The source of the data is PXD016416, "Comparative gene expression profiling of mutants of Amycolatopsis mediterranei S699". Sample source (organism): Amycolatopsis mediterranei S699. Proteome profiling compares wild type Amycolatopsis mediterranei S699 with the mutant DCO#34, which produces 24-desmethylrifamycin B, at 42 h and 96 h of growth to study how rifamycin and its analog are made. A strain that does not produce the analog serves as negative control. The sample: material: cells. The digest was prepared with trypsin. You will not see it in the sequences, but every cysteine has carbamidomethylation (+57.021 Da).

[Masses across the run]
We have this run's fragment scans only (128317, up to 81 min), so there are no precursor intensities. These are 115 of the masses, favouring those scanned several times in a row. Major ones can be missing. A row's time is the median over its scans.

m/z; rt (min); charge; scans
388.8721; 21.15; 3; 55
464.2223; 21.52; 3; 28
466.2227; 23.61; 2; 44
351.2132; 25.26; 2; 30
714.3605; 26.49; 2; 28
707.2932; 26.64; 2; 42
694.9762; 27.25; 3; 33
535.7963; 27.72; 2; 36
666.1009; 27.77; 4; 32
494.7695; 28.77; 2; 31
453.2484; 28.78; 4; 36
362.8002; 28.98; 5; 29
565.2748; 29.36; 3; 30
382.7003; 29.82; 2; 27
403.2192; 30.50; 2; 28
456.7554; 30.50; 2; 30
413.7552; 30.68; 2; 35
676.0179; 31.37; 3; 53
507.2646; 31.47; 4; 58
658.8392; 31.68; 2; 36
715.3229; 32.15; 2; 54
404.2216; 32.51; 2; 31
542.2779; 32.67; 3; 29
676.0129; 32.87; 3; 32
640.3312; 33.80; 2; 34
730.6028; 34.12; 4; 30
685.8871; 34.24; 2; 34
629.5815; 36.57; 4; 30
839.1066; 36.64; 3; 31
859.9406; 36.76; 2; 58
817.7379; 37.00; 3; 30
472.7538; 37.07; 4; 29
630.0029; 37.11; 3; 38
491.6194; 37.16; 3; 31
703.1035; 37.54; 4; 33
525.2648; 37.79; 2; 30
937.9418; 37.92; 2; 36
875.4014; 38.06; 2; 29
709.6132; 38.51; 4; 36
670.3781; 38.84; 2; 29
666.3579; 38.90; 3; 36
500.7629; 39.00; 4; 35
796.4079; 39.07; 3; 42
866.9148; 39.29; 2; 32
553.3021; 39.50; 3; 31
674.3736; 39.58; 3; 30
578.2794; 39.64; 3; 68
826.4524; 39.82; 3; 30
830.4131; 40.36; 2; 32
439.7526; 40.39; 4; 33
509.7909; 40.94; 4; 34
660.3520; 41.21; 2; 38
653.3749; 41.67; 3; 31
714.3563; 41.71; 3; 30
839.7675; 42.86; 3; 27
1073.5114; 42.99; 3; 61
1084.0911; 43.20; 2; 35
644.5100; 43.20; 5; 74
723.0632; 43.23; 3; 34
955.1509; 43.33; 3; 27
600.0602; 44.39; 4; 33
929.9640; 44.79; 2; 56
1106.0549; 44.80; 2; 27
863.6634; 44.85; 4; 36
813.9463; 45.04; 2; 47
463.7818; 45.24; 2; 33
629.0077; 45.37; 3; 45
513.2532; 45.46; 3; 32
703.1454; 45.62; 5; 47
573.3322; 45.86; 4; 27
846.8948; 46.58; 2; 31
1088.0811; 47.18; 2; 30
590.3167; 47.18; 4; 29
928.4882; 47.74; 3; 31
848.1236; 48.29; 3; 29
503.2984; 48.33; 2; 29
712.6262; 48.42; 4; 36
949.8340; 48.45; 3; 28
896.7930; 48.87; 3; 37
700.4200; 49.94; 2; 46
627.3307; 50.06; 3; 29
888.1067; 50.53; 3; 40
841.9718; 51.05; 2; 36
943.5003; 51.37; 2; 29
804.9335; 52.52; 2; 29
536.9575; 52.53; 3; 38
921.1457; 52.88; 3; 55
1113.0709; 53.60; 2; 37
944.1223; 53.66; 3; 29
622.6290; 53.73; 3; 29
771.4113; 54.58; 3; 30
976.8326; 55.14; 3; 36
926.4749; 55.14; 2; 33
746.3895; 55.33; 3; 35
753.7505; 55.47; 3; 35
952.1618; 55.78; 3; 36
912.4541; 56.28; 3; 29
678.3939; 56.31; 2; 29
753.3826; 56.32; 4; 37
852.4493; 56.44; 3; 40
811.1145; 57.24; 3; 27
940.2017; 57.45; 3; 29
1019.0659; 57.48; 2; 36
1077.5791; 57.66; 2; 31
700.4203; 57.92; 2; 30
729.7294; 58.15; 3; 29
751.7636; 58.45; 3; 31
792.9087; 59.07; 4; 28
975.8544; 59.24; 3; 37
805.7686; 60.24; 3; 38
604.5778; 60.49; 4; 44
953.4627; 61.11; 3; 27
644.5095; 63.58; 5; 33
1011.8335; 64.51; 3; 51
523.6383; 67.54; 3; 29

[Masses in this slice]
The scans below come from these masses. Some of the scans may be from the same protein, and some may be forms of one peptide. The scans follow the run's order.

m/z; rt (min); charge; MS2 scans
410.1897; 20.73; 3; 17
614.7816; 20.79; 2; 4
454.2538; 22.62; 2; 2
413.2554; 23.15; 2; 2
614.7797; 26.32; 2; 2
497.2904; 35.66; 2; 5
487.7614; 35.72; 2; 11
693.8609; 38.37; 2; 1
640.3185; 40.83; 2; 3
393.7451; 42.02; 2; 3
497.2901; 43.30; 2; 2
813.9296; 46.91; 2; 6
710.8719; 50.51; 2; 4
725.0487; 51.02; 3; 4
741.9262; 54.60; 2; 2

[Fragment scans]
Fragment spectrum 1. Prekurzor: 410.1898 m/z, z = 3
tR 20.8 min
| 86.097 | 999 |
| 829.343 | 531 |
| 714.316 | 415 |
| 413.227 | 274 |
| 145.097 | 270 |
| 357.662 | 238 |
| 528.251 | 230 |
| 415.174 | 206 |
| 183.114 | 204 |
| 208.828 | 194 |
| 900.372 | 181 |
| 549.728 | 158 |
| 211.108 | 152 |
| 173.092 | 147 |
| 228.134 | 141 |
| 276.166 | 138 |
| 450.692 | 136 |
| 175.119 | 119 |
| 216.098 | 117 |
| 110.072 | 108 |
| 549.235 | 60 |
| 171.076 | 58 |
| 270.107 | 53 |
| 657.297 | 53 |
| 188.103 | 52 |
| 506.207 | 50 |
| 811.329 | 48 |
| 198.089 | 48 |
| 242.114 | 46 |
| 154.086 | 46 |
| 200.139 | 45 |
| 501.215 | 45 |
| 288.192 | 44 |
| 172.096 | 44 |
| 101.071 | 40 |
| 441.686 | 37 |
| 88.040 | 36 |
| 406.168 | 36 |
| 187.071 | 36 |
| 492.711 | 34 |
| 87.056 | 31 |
Identified fragments: 175.12 = y1 | 276.17 = y2 | 413.23 = y3 | 528.25 = y4 | 657.30 = y5 | 714.32 = y6 | 357.66 = y6++ | 829.34 = y7 | 415.17 = y7++ | 900.37 = y8 | 450.69 = y8++ | 501.22 = y9++ | 228.13 = b2 | 811.33 = y7-H2O | 406.17 = y7-H2O++ | 441.69 = y8-H2O++ | 549.24 = y10-H2O++ | 549.73 = y10-NH3++ | 211.11 = b2-NH3 | 200.14 = a2 | 145.10 = internal TA-CO | 173.09 = internal TA | 187.07 = internal AD | 188.10 = internal NT-CO | 198.09 = internal NT-H2O | 216.10 = internal NT | 86.10 = L/I immonium | 87.06 = N immonium | 88.04 = D immonium | 110.07 = H immonium
Rank 1: LNTADGEDHTR 99%

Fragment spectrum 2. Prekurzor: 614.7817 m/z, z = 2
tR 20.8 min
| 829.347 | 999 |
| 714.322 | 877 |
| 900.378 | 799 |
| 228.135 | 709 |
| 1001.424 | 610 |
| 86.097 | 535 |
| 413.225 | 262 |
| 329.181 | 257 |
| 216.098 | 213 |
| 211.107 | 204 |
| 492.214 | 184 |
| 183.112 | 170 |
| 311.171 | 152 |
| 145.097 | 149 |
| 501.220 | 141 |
The same neutral mass as scan 1, at another charge and at about the same time. Recurring here: scan 1's b2, y3, y6, y7, y8 and y9++.
Identified fragments: 413.23 = y3 | 714.32 = y6 | 829.35 = y7 | 900.38 = y8 | 1001.42 = y9 | 501.22 = y9++ | 228.14 = b2 | 329.18 = b3 | 492.21 = y9-H2O++ | 211.11 = b2-NH3 | 311.17 = b3-H2O | 216.10 = internal NT | 86.10 = L/I immonium
Rank 1: LNTADGEDHTR 99%

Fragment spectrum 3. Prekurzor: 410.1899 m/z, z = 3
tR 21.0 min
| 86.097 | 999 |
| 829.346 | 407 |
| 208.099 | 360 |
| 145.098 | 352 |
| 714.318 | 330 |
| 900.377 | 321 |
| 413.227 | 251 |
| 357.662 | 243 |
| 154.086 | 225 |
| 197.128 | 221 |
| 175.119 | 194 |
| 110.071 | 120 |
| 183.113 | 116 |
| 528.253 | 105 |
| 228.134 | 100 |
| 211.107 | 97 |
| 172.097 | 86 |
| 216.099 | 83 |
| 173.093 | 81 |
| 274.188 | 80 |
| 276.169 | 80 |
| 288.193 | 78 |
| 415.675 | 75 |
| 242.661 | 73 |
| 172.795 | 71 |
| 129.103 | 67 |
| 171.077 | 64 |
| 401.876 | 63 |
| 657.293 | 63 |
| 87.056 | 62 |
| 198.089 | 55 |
Same precursor as scan 1 and at about the same time. Shared peaks include scan 1's y2, y3, y4, y5, y6, y6++, y7 and y8.
Identified fragments: 175.12 = y1 | 276.17 = y2 | 413.23 = y3 | 528.25 = y4 | 657.29 = y5 | 714.32 = y6 | 357.66 = y6++ | 829.35 = y7 | 900.38 = y8 | 228.13 = b2 | 211.11 = b2-NH3 | 145.10 = internal TA-CO | 173.09 = internal TA | 198.09 = internal NT-H2O | 216.10 = internal NT | 86.10 = L/I immonium | 87.06 = N immonium | 110.07 = H immonium
Rank 1: LNTADGEDHTR 99%

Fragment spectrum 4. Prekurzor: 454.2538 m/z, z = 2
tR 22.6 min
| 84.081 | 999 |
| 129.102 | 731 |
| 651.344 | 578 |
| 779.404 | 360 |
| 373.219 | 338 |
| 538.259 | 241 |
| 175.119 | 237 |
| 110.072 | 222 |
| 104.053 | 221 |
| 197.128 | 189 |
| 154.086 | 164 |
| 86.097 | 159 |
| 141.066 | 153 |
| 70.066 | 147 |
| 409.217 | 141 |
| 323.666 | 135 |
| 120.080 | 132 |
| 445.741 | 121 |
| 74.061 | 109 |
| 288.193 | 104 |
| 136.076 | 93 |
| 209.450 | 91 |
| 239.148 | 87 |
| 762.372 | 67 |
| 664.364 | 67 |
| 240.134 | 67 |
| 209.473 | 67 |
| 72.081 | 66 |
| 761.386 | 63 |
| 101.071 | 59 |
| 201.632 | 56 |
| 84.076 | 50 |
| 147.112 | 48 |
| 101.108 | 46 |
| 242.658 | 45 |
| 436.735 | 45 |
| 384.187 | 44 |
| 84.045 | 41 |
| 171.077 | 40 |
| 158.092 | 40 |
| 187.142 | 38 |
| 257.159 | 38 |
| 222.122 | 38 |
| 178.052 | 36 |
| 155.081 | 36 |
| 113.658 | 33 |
Identified fragments: 175.12 = y1 | 409.22 = y3 | 538.26 = y4 | 651.34 = y5 | 779.40 = y6 | 257.16 = b2 | 158.09 = y1-NH3 | 761.39 = y6-H2O | 762.37 = y6-NH3 | 239.15 = b2-H2O | 240.13 = b2-NH3 | 101.11 = a1 | 445.74 = prec-NH3++ | 84.05 = E-H2O immonium | 84.08 = K-NH3 immonium | 86.10 = L/I immonium | 101.07 = Q immonium | 136.08 = Y immonium
Rank 1: KQIEAYR 99%

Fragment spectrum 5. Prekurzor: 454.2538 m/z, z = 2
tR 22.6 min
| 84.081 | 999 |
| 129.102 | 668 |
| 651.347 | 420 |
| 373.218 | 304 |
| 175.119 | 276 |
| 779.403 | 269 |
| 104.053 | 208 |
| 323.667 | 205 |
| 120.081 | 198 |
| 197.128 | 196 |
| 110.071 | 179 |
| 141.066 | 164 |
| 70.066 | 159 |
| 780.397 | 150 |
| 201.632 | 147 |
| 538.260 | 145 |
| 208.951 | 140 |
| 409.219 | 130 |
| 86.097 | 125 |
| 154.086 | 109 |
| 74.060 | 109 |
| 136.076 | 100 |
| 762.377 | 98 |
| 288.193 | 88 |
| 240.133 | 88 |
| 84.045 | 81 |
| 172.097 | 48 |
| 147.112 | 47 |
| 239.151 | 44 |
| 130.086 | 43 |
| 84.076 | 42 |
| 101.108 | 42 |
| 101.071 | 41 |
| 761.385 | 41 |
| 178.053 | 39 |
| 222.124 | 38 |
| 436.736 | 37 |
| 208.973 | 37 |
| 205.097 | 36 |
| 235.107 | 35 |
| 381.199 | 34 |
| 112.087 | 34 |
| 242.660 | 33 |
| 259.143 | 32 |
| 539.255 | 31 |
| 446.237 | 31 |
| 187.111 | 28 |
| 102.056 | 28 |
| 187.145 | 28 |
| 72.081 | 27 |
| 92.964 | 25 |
Same precursor as scan 4 and at about the same time. Shared peaks include scan 4's y1, y3, y4, y5 and y6.
Identified fragments: 175.12 = y1 | 409.22 = y3 | 538.26 = y4 | 651.35 = y5 | 779.40 = y6 | 761.39 = y6-H2O | 762.38 = y6-NH3 | 381.20 = y6-H2O++ | 239.15 = b2-H2O | 240.13 = b2-NH3 | 101.11 = a1 | 84.05 = E-H2O immonium | 84.08 = K-NH3 immonium | 86.10 = L/I immonium | 101.07 = Q immonium | 102.06 = E immonium | 112.09 = R-NH3 immonium | 136.08 = Y immonium
Rank 1: KQIEAYR 99%

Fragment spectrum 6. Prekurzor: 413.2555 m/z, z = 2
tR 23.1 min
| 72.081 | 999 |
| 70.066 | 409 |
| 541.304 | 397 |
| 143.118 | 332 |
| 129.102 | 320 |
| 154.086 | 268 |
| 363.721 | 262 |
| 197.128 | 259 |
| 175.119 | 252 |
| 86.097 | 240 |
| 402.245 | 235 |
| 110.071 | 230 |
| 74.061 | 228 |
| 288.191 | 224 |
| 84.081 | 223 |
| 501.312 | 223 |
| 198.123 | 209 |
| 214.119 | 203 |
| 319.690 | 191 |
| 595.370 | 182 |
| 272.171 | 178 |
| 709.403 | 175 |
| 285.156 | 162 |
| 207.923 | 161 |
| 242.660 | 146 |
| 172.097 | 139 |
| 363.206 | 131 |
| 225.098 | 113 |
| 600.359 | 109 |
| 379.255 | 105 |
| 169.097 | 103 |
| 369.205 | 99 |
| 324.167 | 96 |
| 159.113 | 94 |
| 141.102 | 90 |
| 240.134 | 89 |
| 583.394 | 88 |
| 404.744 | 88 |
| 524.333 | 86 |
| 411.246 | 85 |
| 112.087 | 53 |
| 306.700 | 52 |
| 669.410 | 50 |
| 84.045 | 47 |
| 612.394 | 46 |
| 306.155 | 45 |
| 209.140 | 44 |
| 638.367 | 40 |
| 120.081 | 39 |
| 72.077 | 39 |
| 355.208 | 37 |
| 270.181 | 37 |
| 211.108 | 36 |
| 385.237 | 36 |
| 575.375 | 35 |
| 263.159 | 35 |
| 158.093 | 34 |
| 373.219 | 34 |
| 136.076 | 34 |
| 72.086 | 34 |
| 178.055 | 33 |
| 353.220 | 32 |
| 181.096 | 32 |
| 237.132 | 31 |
Identified fragments: 175.12 = y1 | 272.17 = y2 | 612.39 = y5 | 306.70 = y5++ | 363.72 = y6++ | 214.12 = b2 | 285.16 = b3 | 158.09 = y1-NH3 | 411.25 = y3-NH3 | 524.33 = y4-NH3 | 595.37 = y5-NH3 | 355.21 = y6-NH3++ | 404.74 = prec-NH3++ | 70.07 = P immonium | 72.08 = V immonium | 86.10 = L/I immonium | 112.09 = R-NH3 immonium
Rank 1: VNALRPR 75%

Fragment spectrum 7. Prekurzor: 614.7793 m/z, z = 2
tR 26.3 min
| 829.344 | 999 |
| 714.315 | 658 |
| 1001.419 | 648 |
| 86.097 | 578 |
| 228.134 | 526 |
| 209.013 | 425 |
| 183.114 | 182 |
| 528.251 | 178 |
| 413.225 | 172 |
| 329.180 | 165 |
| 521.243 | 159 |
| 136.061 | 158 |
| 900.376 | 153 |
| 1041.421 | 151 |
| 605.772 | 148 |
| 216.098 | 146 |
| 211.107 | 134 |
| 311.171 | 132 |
Same neutral mass as scan 1, at another charge, but 6 min later. The peaks in common include scan 1's b2, y3, y4, y6, y7 and y8.
Identified fragments: 413.23 = y3 | 528.25 = y4 | 714.32 = y6 | 829.34 = y7 | 900.38 = y8 | 1001.42 = y9 | 228.13 = b2 | 329.18 = b3 | 211.11 = b2-NH3 | 311.17 = b3-H2O | 605.77 = prec-H2O++ | 216.10 = internal NT | 86.10 = L/I immonium
Rank 1: LNTADGEDHTR 99%

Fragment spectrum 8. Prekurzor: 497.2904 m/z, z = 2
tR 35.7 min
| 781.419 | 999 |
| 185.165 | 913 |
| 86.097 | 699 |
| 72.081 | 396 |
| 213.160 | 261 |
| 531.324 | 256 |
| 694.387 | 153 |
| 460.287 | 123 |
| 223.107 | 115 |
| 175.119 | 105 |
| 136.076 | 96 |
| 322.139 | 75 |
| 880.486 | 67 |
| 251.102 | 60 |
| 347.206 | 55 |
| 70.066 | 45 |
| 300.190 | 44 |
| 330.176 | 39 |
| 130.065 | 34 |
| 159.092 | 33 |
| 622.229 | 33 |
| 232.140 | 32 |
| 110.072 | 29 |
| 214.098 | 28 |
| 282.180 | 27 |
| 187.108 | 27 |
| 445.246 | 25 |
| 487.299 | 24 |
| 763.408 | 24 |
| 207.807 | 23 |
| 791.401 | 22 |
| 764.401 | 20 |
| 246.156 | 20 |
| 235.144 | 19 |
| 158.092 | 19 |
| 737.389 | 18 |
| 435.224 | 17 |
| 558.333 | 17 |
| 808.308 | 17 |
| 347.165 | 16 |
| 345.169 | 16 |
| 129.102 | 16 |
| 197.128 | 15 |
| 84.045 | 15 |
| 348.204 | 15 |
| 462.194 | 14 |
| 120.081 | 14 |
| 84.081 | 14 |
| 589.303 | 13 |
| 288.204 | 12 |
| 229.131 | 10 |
Identified fragments: 175.12 = y1 | 246.16 = y2 | 347.21 = y3 | 460.29 = y4 | 531.32 = y5 | 694.39 = y6 | 781.42 = y7 | 880.49 = y8 | 213.16 = b2 | 300.19 = b3 | 158.09 = y1-NH3 | 229.13 = y2-NH3 | 330.18 = y3-NH3 | 763.41 = y7-H2O | 282.18 = b3-H2O | 445.25 = b4-H2O | 185.17 = a2 | 187.11 = internal VS | 223.11 = internal SY-CO | 251.10 = internal SY | 322.14 = internal SYA | 435.22 = internal SYAL | 72.08 = V immonium | 86.10 = L/I immonium | 136.08 = Y immonium
Rank 1: LVSYALTAR 99%

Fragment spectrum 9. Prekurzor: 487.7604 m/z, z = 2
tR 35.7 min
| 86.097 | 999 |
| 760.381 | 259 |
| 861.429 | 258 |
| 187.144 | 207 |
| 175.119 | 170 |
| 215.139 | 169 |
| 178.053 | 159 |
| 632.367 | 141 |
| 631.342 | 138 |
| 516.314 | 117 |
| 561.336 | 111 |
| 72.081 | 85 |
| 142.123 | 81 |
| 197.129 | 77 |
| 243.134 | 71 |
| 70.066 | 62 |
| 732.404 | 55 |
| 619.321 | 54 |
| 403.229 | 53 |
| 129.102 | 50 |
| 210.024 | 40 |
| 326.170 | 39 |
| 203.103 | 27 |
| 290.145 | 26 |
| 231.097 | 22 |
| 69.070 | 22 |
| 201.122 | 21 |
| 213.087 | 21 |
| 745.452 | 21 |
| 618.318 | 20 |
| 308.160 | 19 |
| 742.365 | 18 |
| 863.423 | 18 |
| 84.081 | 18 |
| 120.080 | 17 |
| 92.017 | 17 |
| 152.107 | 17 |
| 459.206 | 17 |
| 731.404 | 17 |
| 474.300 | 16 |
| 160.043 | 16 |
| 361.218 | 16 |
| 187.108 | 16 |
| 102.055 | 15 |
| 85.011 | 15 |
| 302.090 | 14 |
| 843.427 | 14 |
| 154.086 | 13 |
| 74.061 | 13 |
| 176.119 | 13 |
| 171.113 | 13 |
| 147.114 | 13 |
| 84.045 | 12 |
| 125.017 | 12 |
Identified fragments: 175.12 = y1 | 290.15 = y2 | 403.23 = y3 | 516.31 = y4 | 631.34 = y5 | 760.38 = y6 | 861.43 = y7 | 215.14 = b2 | 459.21 = b4 | 742.37 = y6-H2O | 843.43 = y7-H2O | 197.13 = b2-H2O | 326.17 = b3-H2O | 187.14 = a2 | 74.06 = T immonium | 84.05 = E-H2O immonium | 86.10 = L/I immonium | 102.06 = E immonium
Rank 1: ITEDLLDR 99%
Likely interfering peptide: ETLASLSVR, 2+, precursor 488.28. Ions: 231.10 = b2 | 361.22 = y3 | 474.30 = y4 | 561.34 = y5 | 632.37 = y6 | 745.45 = y7

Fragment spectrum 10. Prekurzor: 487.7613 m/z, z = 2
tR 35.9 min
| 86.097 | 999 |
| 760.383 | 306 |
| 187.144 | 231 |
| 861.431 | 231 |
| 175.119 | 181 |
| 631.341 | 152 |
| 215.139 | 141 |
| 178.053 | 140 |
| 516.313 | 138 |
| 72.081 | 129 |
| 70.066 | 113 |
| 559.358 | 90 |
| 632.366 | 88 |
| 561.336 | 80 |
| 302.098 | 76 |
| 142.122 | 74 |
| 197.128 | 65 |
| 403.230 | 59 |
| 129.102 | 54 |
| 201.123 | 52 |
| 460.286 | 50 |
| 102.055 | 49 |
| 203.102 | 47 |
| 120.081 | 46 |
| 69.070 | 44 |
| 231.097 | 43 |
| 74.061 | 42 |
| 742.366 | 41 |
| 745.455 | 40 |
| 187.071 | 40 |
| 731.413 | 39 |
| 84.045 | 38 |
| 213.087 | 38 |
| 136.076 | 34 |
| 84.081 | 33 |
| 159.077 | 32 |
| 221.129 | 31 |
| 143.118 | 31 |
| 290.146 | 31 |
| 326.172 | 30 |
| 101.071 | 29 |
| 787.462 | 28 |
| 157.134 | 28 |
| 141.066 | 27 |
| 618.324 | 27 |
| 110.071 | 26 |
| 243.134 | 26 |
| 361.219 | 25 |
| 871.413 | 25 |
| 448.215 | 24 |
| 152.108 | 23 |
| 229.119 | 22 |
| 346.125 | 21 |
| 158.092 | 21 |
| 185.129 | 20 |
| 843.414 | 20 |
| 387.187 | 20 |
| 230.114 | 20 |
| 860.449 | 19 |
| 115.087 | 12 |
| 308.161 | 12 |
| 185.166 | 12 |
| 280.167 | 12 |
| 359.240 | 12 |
Same precursor as scan 9 and at about the same time. Shared peaks include that scan's b2, y1, y2, y3, y4, y5, y6 and y7.
Identified fragments: 175.12 = y1 | 290.15 = y2 | 403.23 = y3 | 516.31 = y4 | 631.34 = y5 | 760.38 = y6 | 861.43 = y7 | 215.14 = b2 | 158.09 = y1-NH3 | 742.37 = y6-H2O | 843.41 = y7-H2O | 197.13 = b2-H2O | 326.17 = b3-H2O | 187.14 = a2 | 201.12 = internal DL-CO | 203.10 = internal TE-CO | 213.09 = internal TE-H2O | 229.12 = internal DL | 231.10 = internal TE | 346.13 = internal TED | 74.06 = T immonium | 84.05 = E-H2O immonium | 86.10 = L/I immonium | 102.06 = E immonium
Rank 1: ITEDLLDR 99%
Likely interfering peptide: ADDIVTAIR, 2+, precursor 487.27. Ions: 187.07 = b2 | 302.10 = b3 | 359.24 = y3 | 460.29 = y4 | 559.36 = y5 | 787.46 = y7

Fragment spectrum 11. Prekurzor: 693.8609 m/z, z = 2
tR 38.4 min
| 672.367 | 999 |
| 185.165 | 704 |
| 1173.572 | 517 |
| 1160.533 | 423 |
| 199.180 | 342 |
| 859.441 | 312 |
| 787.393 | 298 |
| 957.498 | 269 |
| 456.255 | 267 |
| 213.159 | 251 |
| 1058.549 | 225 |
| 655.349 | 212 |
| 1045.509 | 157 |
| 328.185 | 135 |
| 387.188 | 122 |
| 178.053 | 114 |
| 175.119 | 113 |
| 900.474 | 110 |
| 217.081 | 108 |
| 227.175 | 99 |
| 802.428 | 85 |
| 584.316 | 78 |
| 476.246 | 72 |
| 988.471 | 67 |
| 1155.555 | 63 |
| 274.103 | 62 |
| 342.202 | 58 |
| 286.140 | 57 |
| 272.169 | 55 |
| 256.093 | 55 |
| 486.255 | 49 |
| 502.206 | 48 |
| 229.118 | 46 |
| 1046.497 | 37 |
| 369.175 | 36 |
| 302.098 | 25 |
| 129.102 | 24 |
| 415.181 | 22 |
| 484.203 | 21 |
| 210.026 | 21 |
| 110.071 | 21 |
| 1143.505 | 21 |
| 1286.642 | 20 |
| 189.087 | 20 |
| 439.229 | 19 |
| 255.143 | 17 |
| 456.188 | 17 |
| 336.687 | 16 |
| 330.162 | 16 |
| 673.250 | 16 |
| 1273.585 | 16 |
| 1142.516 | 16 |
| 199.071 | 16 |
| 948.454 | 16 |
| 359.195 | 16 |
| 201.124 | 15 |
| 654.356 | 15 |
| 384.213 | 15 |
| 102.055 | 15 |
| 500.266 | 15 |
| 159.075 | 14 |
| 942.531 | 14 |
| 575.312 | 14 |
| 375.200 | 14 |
Identified fragments: 175.12 = y1 | 272.17 = y2 | 456.26 = y4 | 584.32 = y5 | 655.35 = y6 | 328.19 = y6++ | 802.43 = y7 | 859.44 = y8 | 988.47 = y9 | 1045.51 = y10 | 1160.53 = y11 | 227.18 = b2 | 342.20 = b3 | 255.14 = y2-NH3 | 439.23 = y4-NH3 | 1142.52 = y11-H2O | 1143.51 = y11-NH3 | 199.18 = a2 | 286.14 = internal LDG | 302.10 = internal DGE | 415.18 = internal LDGE | 102.06 = E immonium
Rank 1: LLDGEGFAQPSPR 90%

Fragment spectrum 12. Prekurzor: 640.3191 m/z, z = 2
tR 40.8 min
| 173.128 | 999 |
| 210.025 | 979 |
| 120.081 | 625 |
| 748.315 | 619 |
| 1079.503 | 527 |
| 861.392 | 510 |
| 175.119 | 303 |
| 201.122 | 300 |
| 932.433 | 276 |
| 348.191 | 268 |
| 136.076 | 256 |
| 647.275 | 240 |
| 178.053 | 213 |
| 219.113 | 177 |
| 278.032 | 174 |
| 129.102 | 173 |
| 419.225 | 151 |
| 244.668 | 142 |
Identified fragments: 175.12 = y1 | 647.28 = y5 | 748.32 = y6 | 861.39 = y7 | 932.43 = y8 | 1079.50 = y9 | 201.12 = b2 | 348.19 = b3 | 419.23 = b4 | 173.13 = a2 | 120.08 = F immonium
Rank 1: SIFALTNDQDR 99%

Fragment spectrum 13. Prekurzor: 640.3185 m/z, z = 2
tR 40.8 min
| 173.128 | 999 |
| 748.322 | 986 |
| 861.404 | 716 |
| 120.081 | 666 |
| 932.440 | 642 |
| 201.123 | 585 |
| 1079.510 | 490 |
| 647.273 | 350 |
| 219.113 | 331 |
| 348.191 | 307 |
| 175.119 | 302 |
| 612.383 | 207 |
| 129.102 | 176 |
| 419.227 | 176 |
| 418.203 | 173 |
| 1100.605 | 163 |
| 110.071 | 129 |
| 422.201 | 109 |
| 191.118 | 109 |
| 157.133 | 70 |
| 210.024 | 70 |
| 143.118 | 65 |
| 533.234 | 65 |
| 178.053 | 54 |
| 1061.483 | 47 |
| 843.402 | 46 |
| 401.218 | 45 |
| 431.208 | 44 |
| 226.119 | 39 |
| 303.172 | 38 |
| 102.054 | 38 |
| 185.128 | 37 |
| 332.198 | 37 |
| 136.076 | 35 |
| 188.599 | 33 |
The same precursor as scan 12 and at about the same time. The peaks in common include that scan's b3, b4, y1, y5, y6, y7, y8 and y9.
Identified fragments: 175.12 = y1 | 418.20 = y3 | 533.23 = y4 | 647.27 = y5 | 748.32 = y6 | 861.40 = y7 | 431.21 = y7++ | 932.44 = y8 | 1079.51 = y9 | 201.12 = b2 | 348.19 = b3 | 419.23 = b4 | 843.40 = y7-H2O | 422.20 = y7-H2O++ | 401.22 = b4-H2O | 173.13 = a2 | 157.13 = internal AL-CO | 185.13 = internal AL | 191.12 = internal FA-CO | 219.11 = internal FA | 332.20 = internal IFA | 120.08 = F immonium
Rank 1: SIFALTNDQDR 99%

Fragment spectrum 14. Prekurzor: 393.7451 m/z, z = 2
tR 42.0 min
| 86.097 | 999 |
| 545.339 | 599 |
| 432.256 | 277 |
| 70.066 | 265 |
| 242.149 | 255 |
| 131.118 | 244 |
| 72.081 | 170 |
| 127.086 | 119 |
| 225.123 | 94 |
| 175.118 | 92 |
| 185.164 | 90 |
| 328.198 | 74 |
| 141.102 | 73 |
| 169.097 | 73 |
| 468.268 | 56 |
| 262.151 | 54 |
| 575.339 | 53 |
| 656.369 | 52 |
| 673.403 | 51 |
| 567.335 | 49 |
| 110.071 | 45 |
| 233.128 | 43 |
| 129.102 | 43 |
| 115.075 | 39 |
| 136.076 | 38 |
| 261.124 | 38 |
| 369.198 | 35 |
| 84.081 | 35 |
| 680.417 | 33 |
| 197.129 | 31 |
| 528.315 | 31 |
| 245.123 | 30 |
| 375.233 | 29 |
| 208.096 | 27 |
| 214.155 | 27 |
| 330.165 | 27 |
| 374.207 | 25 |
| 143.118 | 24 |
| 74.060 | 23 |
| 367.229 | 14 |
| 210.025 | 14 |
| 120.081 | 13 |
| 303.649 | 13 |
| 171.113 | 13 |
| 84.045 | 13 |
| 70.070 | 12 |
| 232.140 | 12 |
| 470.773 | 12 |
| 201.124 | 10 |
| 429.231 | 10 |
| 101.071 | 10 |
Identified fragments: 175.12 = y1 | 262.15 = y2 | 375.23 = y3 | 432.26 = y4 | 545.34 = y5 | 673.40 = y6 | 242.15 = b2 | 245.12 = y2-NH3 | 528.32 = y5-NH3 | 656.37 = y6-NH3 | 328.20 = y6-H2O++ | 225.12 = b2-NH3 | 214.16 = a2 | 143.12 = internal LG-CO | 171.11 = internal LG | 201.12 = internal IS | 84.05 = Q-NH3 immonium | 86.10 = L/I immonium | 101.07 = Q immonium
Rank 1: LQLGISR 99%

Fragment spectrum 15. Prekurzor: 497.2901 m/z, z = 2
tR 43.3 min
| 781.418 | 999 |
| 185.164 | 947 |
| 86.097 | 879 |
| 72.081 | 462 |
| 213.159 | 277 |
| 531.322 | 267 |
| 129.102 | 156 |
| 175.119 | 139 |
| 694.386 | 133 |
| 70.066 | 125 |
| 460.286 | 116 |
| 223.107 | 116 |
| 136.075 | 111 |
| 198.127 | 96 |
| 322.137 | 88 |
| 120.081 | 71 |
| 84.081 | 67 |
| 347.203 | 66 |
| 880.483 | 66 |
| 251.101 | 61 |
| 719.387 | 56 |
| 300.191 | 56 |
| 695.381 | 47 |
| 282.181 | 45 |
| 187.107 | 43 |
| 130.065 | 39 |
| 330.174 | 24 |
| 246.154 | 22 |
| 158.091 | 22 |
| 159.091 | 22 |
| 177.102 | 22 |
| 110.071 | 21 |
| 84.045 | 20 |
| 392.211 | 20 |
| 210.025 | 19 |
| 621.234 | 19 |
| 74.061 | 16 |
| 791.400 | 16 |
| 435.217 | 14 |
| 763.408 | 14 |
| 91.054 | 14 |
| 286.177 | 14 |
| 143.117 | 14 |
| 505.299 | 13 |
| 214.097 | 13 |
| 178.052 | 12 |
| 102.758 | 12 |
The same precursor as scan 8, but 8 min later. Recurring here: scan 8's y1, y2, y3, y4, y5, y6, y7 and y8.
Identified fragments: 175.12 = y1 | 246.15 = y2 | 347.20 = y3 | 460.29 = y4 | 531.32 = y5 | 694.39 = y6 | 781.42 = y7 | 880.48 = y8 | 213.16 = b2 | 300.19 = b3 | 158.09 = y1-NH3 | 330.17 = y3-NH3 | 763.41 = y7-H2O | 282.18 = b3-H2O | 185.16 = a2 | 187.11 = internal VS | 223.11 = internal SY-CO | 251.10 = internal SY | 286.18 = internal ALT | 322.14 = internal SYA | 72.08 = V immonium | 74.06 = T immonium | 86.10 = L/I immonium | 136.08 = Y immonium
Rank 1: LVSYALTAR 99%

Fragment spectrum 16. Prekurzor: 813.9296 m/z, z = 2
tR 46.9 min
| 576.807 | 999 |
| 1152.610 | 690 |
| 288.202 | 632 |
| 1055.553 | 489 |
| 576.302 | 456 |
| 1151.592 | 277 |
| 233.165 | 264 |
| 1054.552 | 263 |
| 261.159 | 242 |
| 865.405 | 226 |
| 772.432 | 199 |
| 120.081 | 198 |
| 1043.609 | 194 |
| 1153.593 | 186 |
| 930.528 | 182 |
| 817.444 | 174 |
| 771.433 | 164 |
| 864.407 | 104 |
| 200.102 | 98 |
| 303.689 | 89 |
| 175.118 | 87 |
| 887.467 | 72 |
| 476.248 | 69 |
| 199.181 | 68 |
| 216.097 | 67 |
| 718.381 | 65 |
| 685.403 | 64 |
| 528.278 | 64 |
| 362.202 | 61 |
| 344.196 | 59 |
Identified fragments: 175.12 = y1 | 288.20 = y2 | 771.43 = y7 | 1054.55 = y10 | 1151.59 = y11 | 576.30 = y11++ | 261.16 = b2 | 362.20 = b3 | 476.25 = b4 | 1153.59 = b11 | 344.20 = b3-H2O | 233.17 = a2 | 216.10 = internal TN | 120.08 = F immonium
Rank 1: FLTNPPADSPLADIR 99%

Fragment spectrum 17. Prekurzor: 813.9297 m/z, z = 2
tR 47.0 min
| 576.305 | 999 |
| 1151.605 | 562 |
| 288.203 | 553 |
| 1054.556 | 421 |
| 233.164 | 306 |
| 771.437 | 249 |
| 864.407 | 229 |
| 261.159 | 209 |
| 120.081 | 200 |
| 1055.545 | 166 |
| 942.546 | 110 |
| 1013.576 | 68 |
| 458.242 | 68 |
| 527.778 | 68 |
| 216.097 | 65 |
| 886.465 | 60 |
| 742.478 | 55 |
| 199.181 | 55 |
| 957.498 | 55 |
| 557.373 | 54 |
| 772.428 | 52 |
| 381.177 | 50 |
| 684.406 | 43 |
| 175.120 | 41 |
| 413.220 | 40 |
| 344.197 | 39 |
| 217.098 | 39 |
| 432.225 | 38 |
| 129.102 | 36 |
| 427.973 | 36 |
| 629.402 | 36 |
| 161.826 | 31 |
Same precursor as scan 16 and at about the same time. The peaks in common include scan 16's b2, y1, y2, y7, y10, y11 and y11++.
Identified fragments: 175.12 = y1 | 288.20 = y2 | 684.41 = y6 | 771.44 = y7 | 886.47 = y8 | 957.50 = y9 | 1054.56 = y10 | 527.78 = y10++ | 1151.61 = y11 | 576.31 = y11++ | 261.16 = b2 | 344.20 = b3-H2O | 458.24 = b4-H2O | 233.16 = a2 | 216.10 = internal TN | 381.18 = internal PPAD | 120.08 = F immonium
Rank 1: FLTNPPADSPLADIR 99%

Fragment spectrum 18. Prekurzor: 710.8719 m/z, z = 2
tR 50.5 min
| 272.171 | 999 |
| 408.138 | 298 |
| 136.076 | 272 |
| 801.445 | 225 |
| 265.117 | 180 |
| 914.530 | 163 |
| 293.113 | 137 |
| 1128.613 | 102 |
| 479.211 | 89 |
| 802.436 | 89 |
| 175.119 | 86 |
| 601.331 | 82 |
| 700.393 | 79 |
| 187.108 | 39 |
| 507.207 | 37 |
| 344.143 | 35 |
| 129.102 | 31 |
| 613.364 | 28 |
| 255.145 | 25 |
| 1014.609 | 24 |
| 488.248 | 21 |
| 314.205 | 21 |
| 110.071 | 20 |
Identified fragments: 175.12 = y1 | 272.17 = y2 | 488.25 = y4 | 601.33 = y5 | 700.39 = y6 | 801.45 = y7 | 914.53 = y8 | 1128.61 = y10 | 293.11 = b2 | 408.14 = b3 | 507.21 = b4 | 255.15 = y2-NH3 | 265.12 = a2 | 479.21 = a4 | 314.21 = internal VLT | 344.14 = internal EDV | 136.08 = Y immonium
Rank 1: YEDVLTVLTDPR 99%

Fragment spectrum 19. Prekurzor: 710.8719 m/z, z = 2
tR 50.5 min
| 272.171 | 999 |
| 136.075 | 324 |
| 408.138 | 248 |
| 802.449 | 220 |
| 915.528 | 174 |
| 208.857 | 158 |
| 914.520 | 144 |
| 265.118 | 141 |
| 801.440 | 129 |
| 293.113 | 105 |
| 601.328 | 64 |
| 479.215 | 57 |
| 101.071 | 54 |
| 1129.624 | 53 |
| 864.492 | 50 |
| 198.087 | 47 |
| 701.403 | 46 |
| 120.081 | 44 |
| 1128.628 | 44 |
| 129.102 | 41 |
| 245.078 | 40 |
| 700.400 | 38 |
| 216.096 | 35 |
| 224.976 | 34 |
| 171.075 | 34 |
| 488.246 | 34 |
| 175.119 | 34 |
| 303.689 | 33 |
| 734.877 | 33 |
Same precursor as scan 18 and at about the same time. Shared peaks include that scan's y1, y2, y4, y5, y6, y7, y8 and y10.
Identified fragments: 175.12 = y1 | 272.17 = y2 | 488.25 = y4 | 601.33 = y5 | 700.40 = y6 | 801.44 = y7 | 914.52 = y8 | 1128.63 = y10 | 293.11 = b2 | 408.14 = b3 | 265.12 = a2 | 245.08 = internal ED | 136.08 = Y immonium | 1129.62 = y10 iso1
Rank 1: YEDVLTVLTDPR 99%

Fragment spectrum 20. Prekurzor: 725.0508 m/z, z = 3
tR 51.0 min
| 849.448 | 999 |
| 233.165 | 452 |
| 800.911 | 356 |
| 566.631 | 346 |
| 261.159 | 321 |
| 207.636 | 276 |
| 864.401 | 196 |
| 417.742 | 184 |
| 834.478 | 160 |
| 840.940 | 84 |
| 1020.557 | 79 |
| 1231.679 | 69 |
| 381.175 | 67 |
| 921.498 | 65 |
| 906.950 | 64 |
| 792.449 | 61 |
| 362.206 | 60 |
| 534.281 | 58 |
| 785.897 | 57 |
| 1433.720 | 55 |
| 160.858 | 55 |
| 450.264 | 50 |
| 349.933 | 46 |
Relative to scan 17, this peptide measures about 546.29 Da heavier. Recurring here: that scan's b2. Shifted by that mass, divided by the ion's charge: that scan's y2 to 834.48 (y7 here), y10++ to 800.91 (y15++ here), y11++ to 849.45 (y16++ here).
Identified fragments: 450.26 = y4 | 834.48 = y7 | 417.74 = y7++ | 1020.56 = y9 | 800.91 = y15++ | 849.45 = y16++ | 261.16 = b2 | 362.21 = b3 | 840.94 = y16-NH3++ | 233.17 = a2 | 381.18 = internal PPAD
Rank 1: FLTNPPADSPLADIRDGVFK 90%

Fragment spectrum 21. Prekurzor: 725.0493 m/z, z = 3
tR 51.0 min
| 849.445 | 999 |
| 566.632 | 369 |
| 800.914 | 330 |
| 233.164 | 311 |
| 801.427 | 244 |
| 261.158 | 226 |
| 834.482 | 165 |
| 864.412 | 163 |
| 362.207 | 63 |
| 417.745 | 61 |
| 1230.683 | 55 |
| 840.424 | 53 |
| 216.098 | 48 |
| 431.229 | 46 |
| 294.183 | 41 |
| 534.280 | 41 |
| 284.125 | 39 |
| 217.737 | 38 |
The same precursor as scan 20 and at about the same time. Shared peaks include scan 20's b2, b3, y7, y7++, y15++ and y16++.
Identified fragments: 294.18 = y2 | 834.48 = y7 | 417.75 = y7++ | 1230.68 = y11 | 800.91 = y15++ | 849.45 = y16++ | 261.16 = b2 | 362.21 = b3 | 233.16 = a2 | 216.10 = internal TN | 284.13 = internal PAD
Rank 1: FLTNPPADSPLADIRDGVFK 90%

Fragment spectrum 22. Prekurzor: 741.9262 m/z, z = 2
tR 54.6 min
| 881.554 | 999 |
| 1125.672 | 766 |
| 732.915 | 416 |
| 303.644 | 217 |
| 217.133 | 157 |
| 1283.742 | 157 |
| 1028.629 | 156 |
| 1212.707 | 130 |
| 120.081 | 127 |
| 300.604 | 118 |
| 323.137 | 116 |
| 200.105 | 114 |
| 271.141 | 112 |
Identified fragments: 881.55 = y9 | 1028.63 = y10 | 1125.67 = y11 | 1212.71 = y12 | 1283.74 = y13 | 200.11 = b2 | 271.14 = b3 | 732.92 = prec-H2O++ | 120.08 = F immonium
Rank 1: QAASPFPLLAAIGAR 90%

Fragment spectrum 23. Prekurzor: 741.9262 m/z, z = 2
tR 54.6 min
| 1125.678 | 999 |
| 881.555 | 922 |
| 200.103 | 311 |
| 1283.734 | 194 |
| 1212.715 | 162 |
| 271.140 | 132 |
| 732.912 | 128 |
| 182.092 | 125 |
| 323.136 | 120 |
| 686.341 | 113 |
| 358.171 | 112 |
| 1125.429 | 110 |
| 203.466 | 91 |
The same precursor as scan 22 and at about the same time. The peaks in common include scan 22's b2, b3, y9, y11, y12 and y13.
Identified fragments: 881.56 = y9 | 1125.68 = y11 | 1212.72 = y12 | 1283.73 = y13 | 200.10 = b2 | 271.14 = b3 | 358.17 = b4 | 182.09 = b2-H2O | 732.91 = prec-H2O++
Rank 1: QAASPFPLLAAIGAR 90%

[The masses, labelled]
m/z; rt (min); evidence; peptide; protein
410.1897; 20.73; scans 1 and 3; LNTADGEDHTR; Cytochrome P450 (A0A9R0NR81)
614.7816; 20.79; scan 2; LNTADGEDHTR; Cytochrome P450 (A0A9R0NR81)
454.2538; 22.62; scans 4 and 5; KQIEAYR; Monooxygenase (A0A9R0NXX1)
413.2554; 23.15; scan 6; VNALRPR (uncertain); Cytochrome P450 (A0A9R0NR81), if the peptide is right
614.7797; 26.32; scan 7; LNTADGEDHTR; Cytochrome P450 (A0A9R0NR81)
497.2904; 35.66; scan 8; LVSYALTAR; Cytochrome P450 (A0A9R0NR81)
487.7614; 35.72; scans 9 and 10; ITEDLLDR; Cytochrome P450 (A0A9R0NR81)
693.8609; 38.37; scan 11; LLDGEGFAQPSPR; Monooxygenase (A0A9R0NXX1)
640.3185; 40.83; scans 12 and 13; SIFALTNDQDR; Monooxygenase (A0A9R0NXX1)
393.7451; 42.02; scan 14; LQLGISR; Monooxygenase (A0A9R0NXX1)
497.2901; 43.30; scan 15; LVSYALTAR; Cytochrome P450 (A0A9R0NR81)
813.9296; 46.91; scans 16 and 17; FLTNPPADSPLADIR; Cytochrome P450 (A0A9R0NR81)
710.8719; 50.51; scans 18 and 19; YEDVLTVLTDPR; Cytochrome P450 (A0A9R0NR81)
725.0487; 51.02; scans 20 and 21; FLTNPPADSPLADIRDGVFK; Cytochrome P450 (A0A9R0NR81)
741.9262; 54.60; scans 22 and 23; QAASPFPLLAAIGAR; Monooxygenase (A0A9R0NXX1)

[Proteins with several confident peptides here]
- Scans 1, 2, 3, 7, 8, 9, 10, 15, 16, 17, 18, 19, 20 and 21: 6 peptides of Cytochrome P450 (RAM_03315, A0A9R0NR81). These scans cover residues 60-91, 107-117, 121-129 and 141-148 of its 424 residues. Scan 6 may belong here too.
- Scans 4, 5, 11, 12, 13, 14, 22 and 23: 5 peptides of Monooxygenase (RAM_20910, A0A9R0NXX1). These scans cover residues 55-69, 105-111, 148-160, 223-229 and 248-258 of its 340 residues.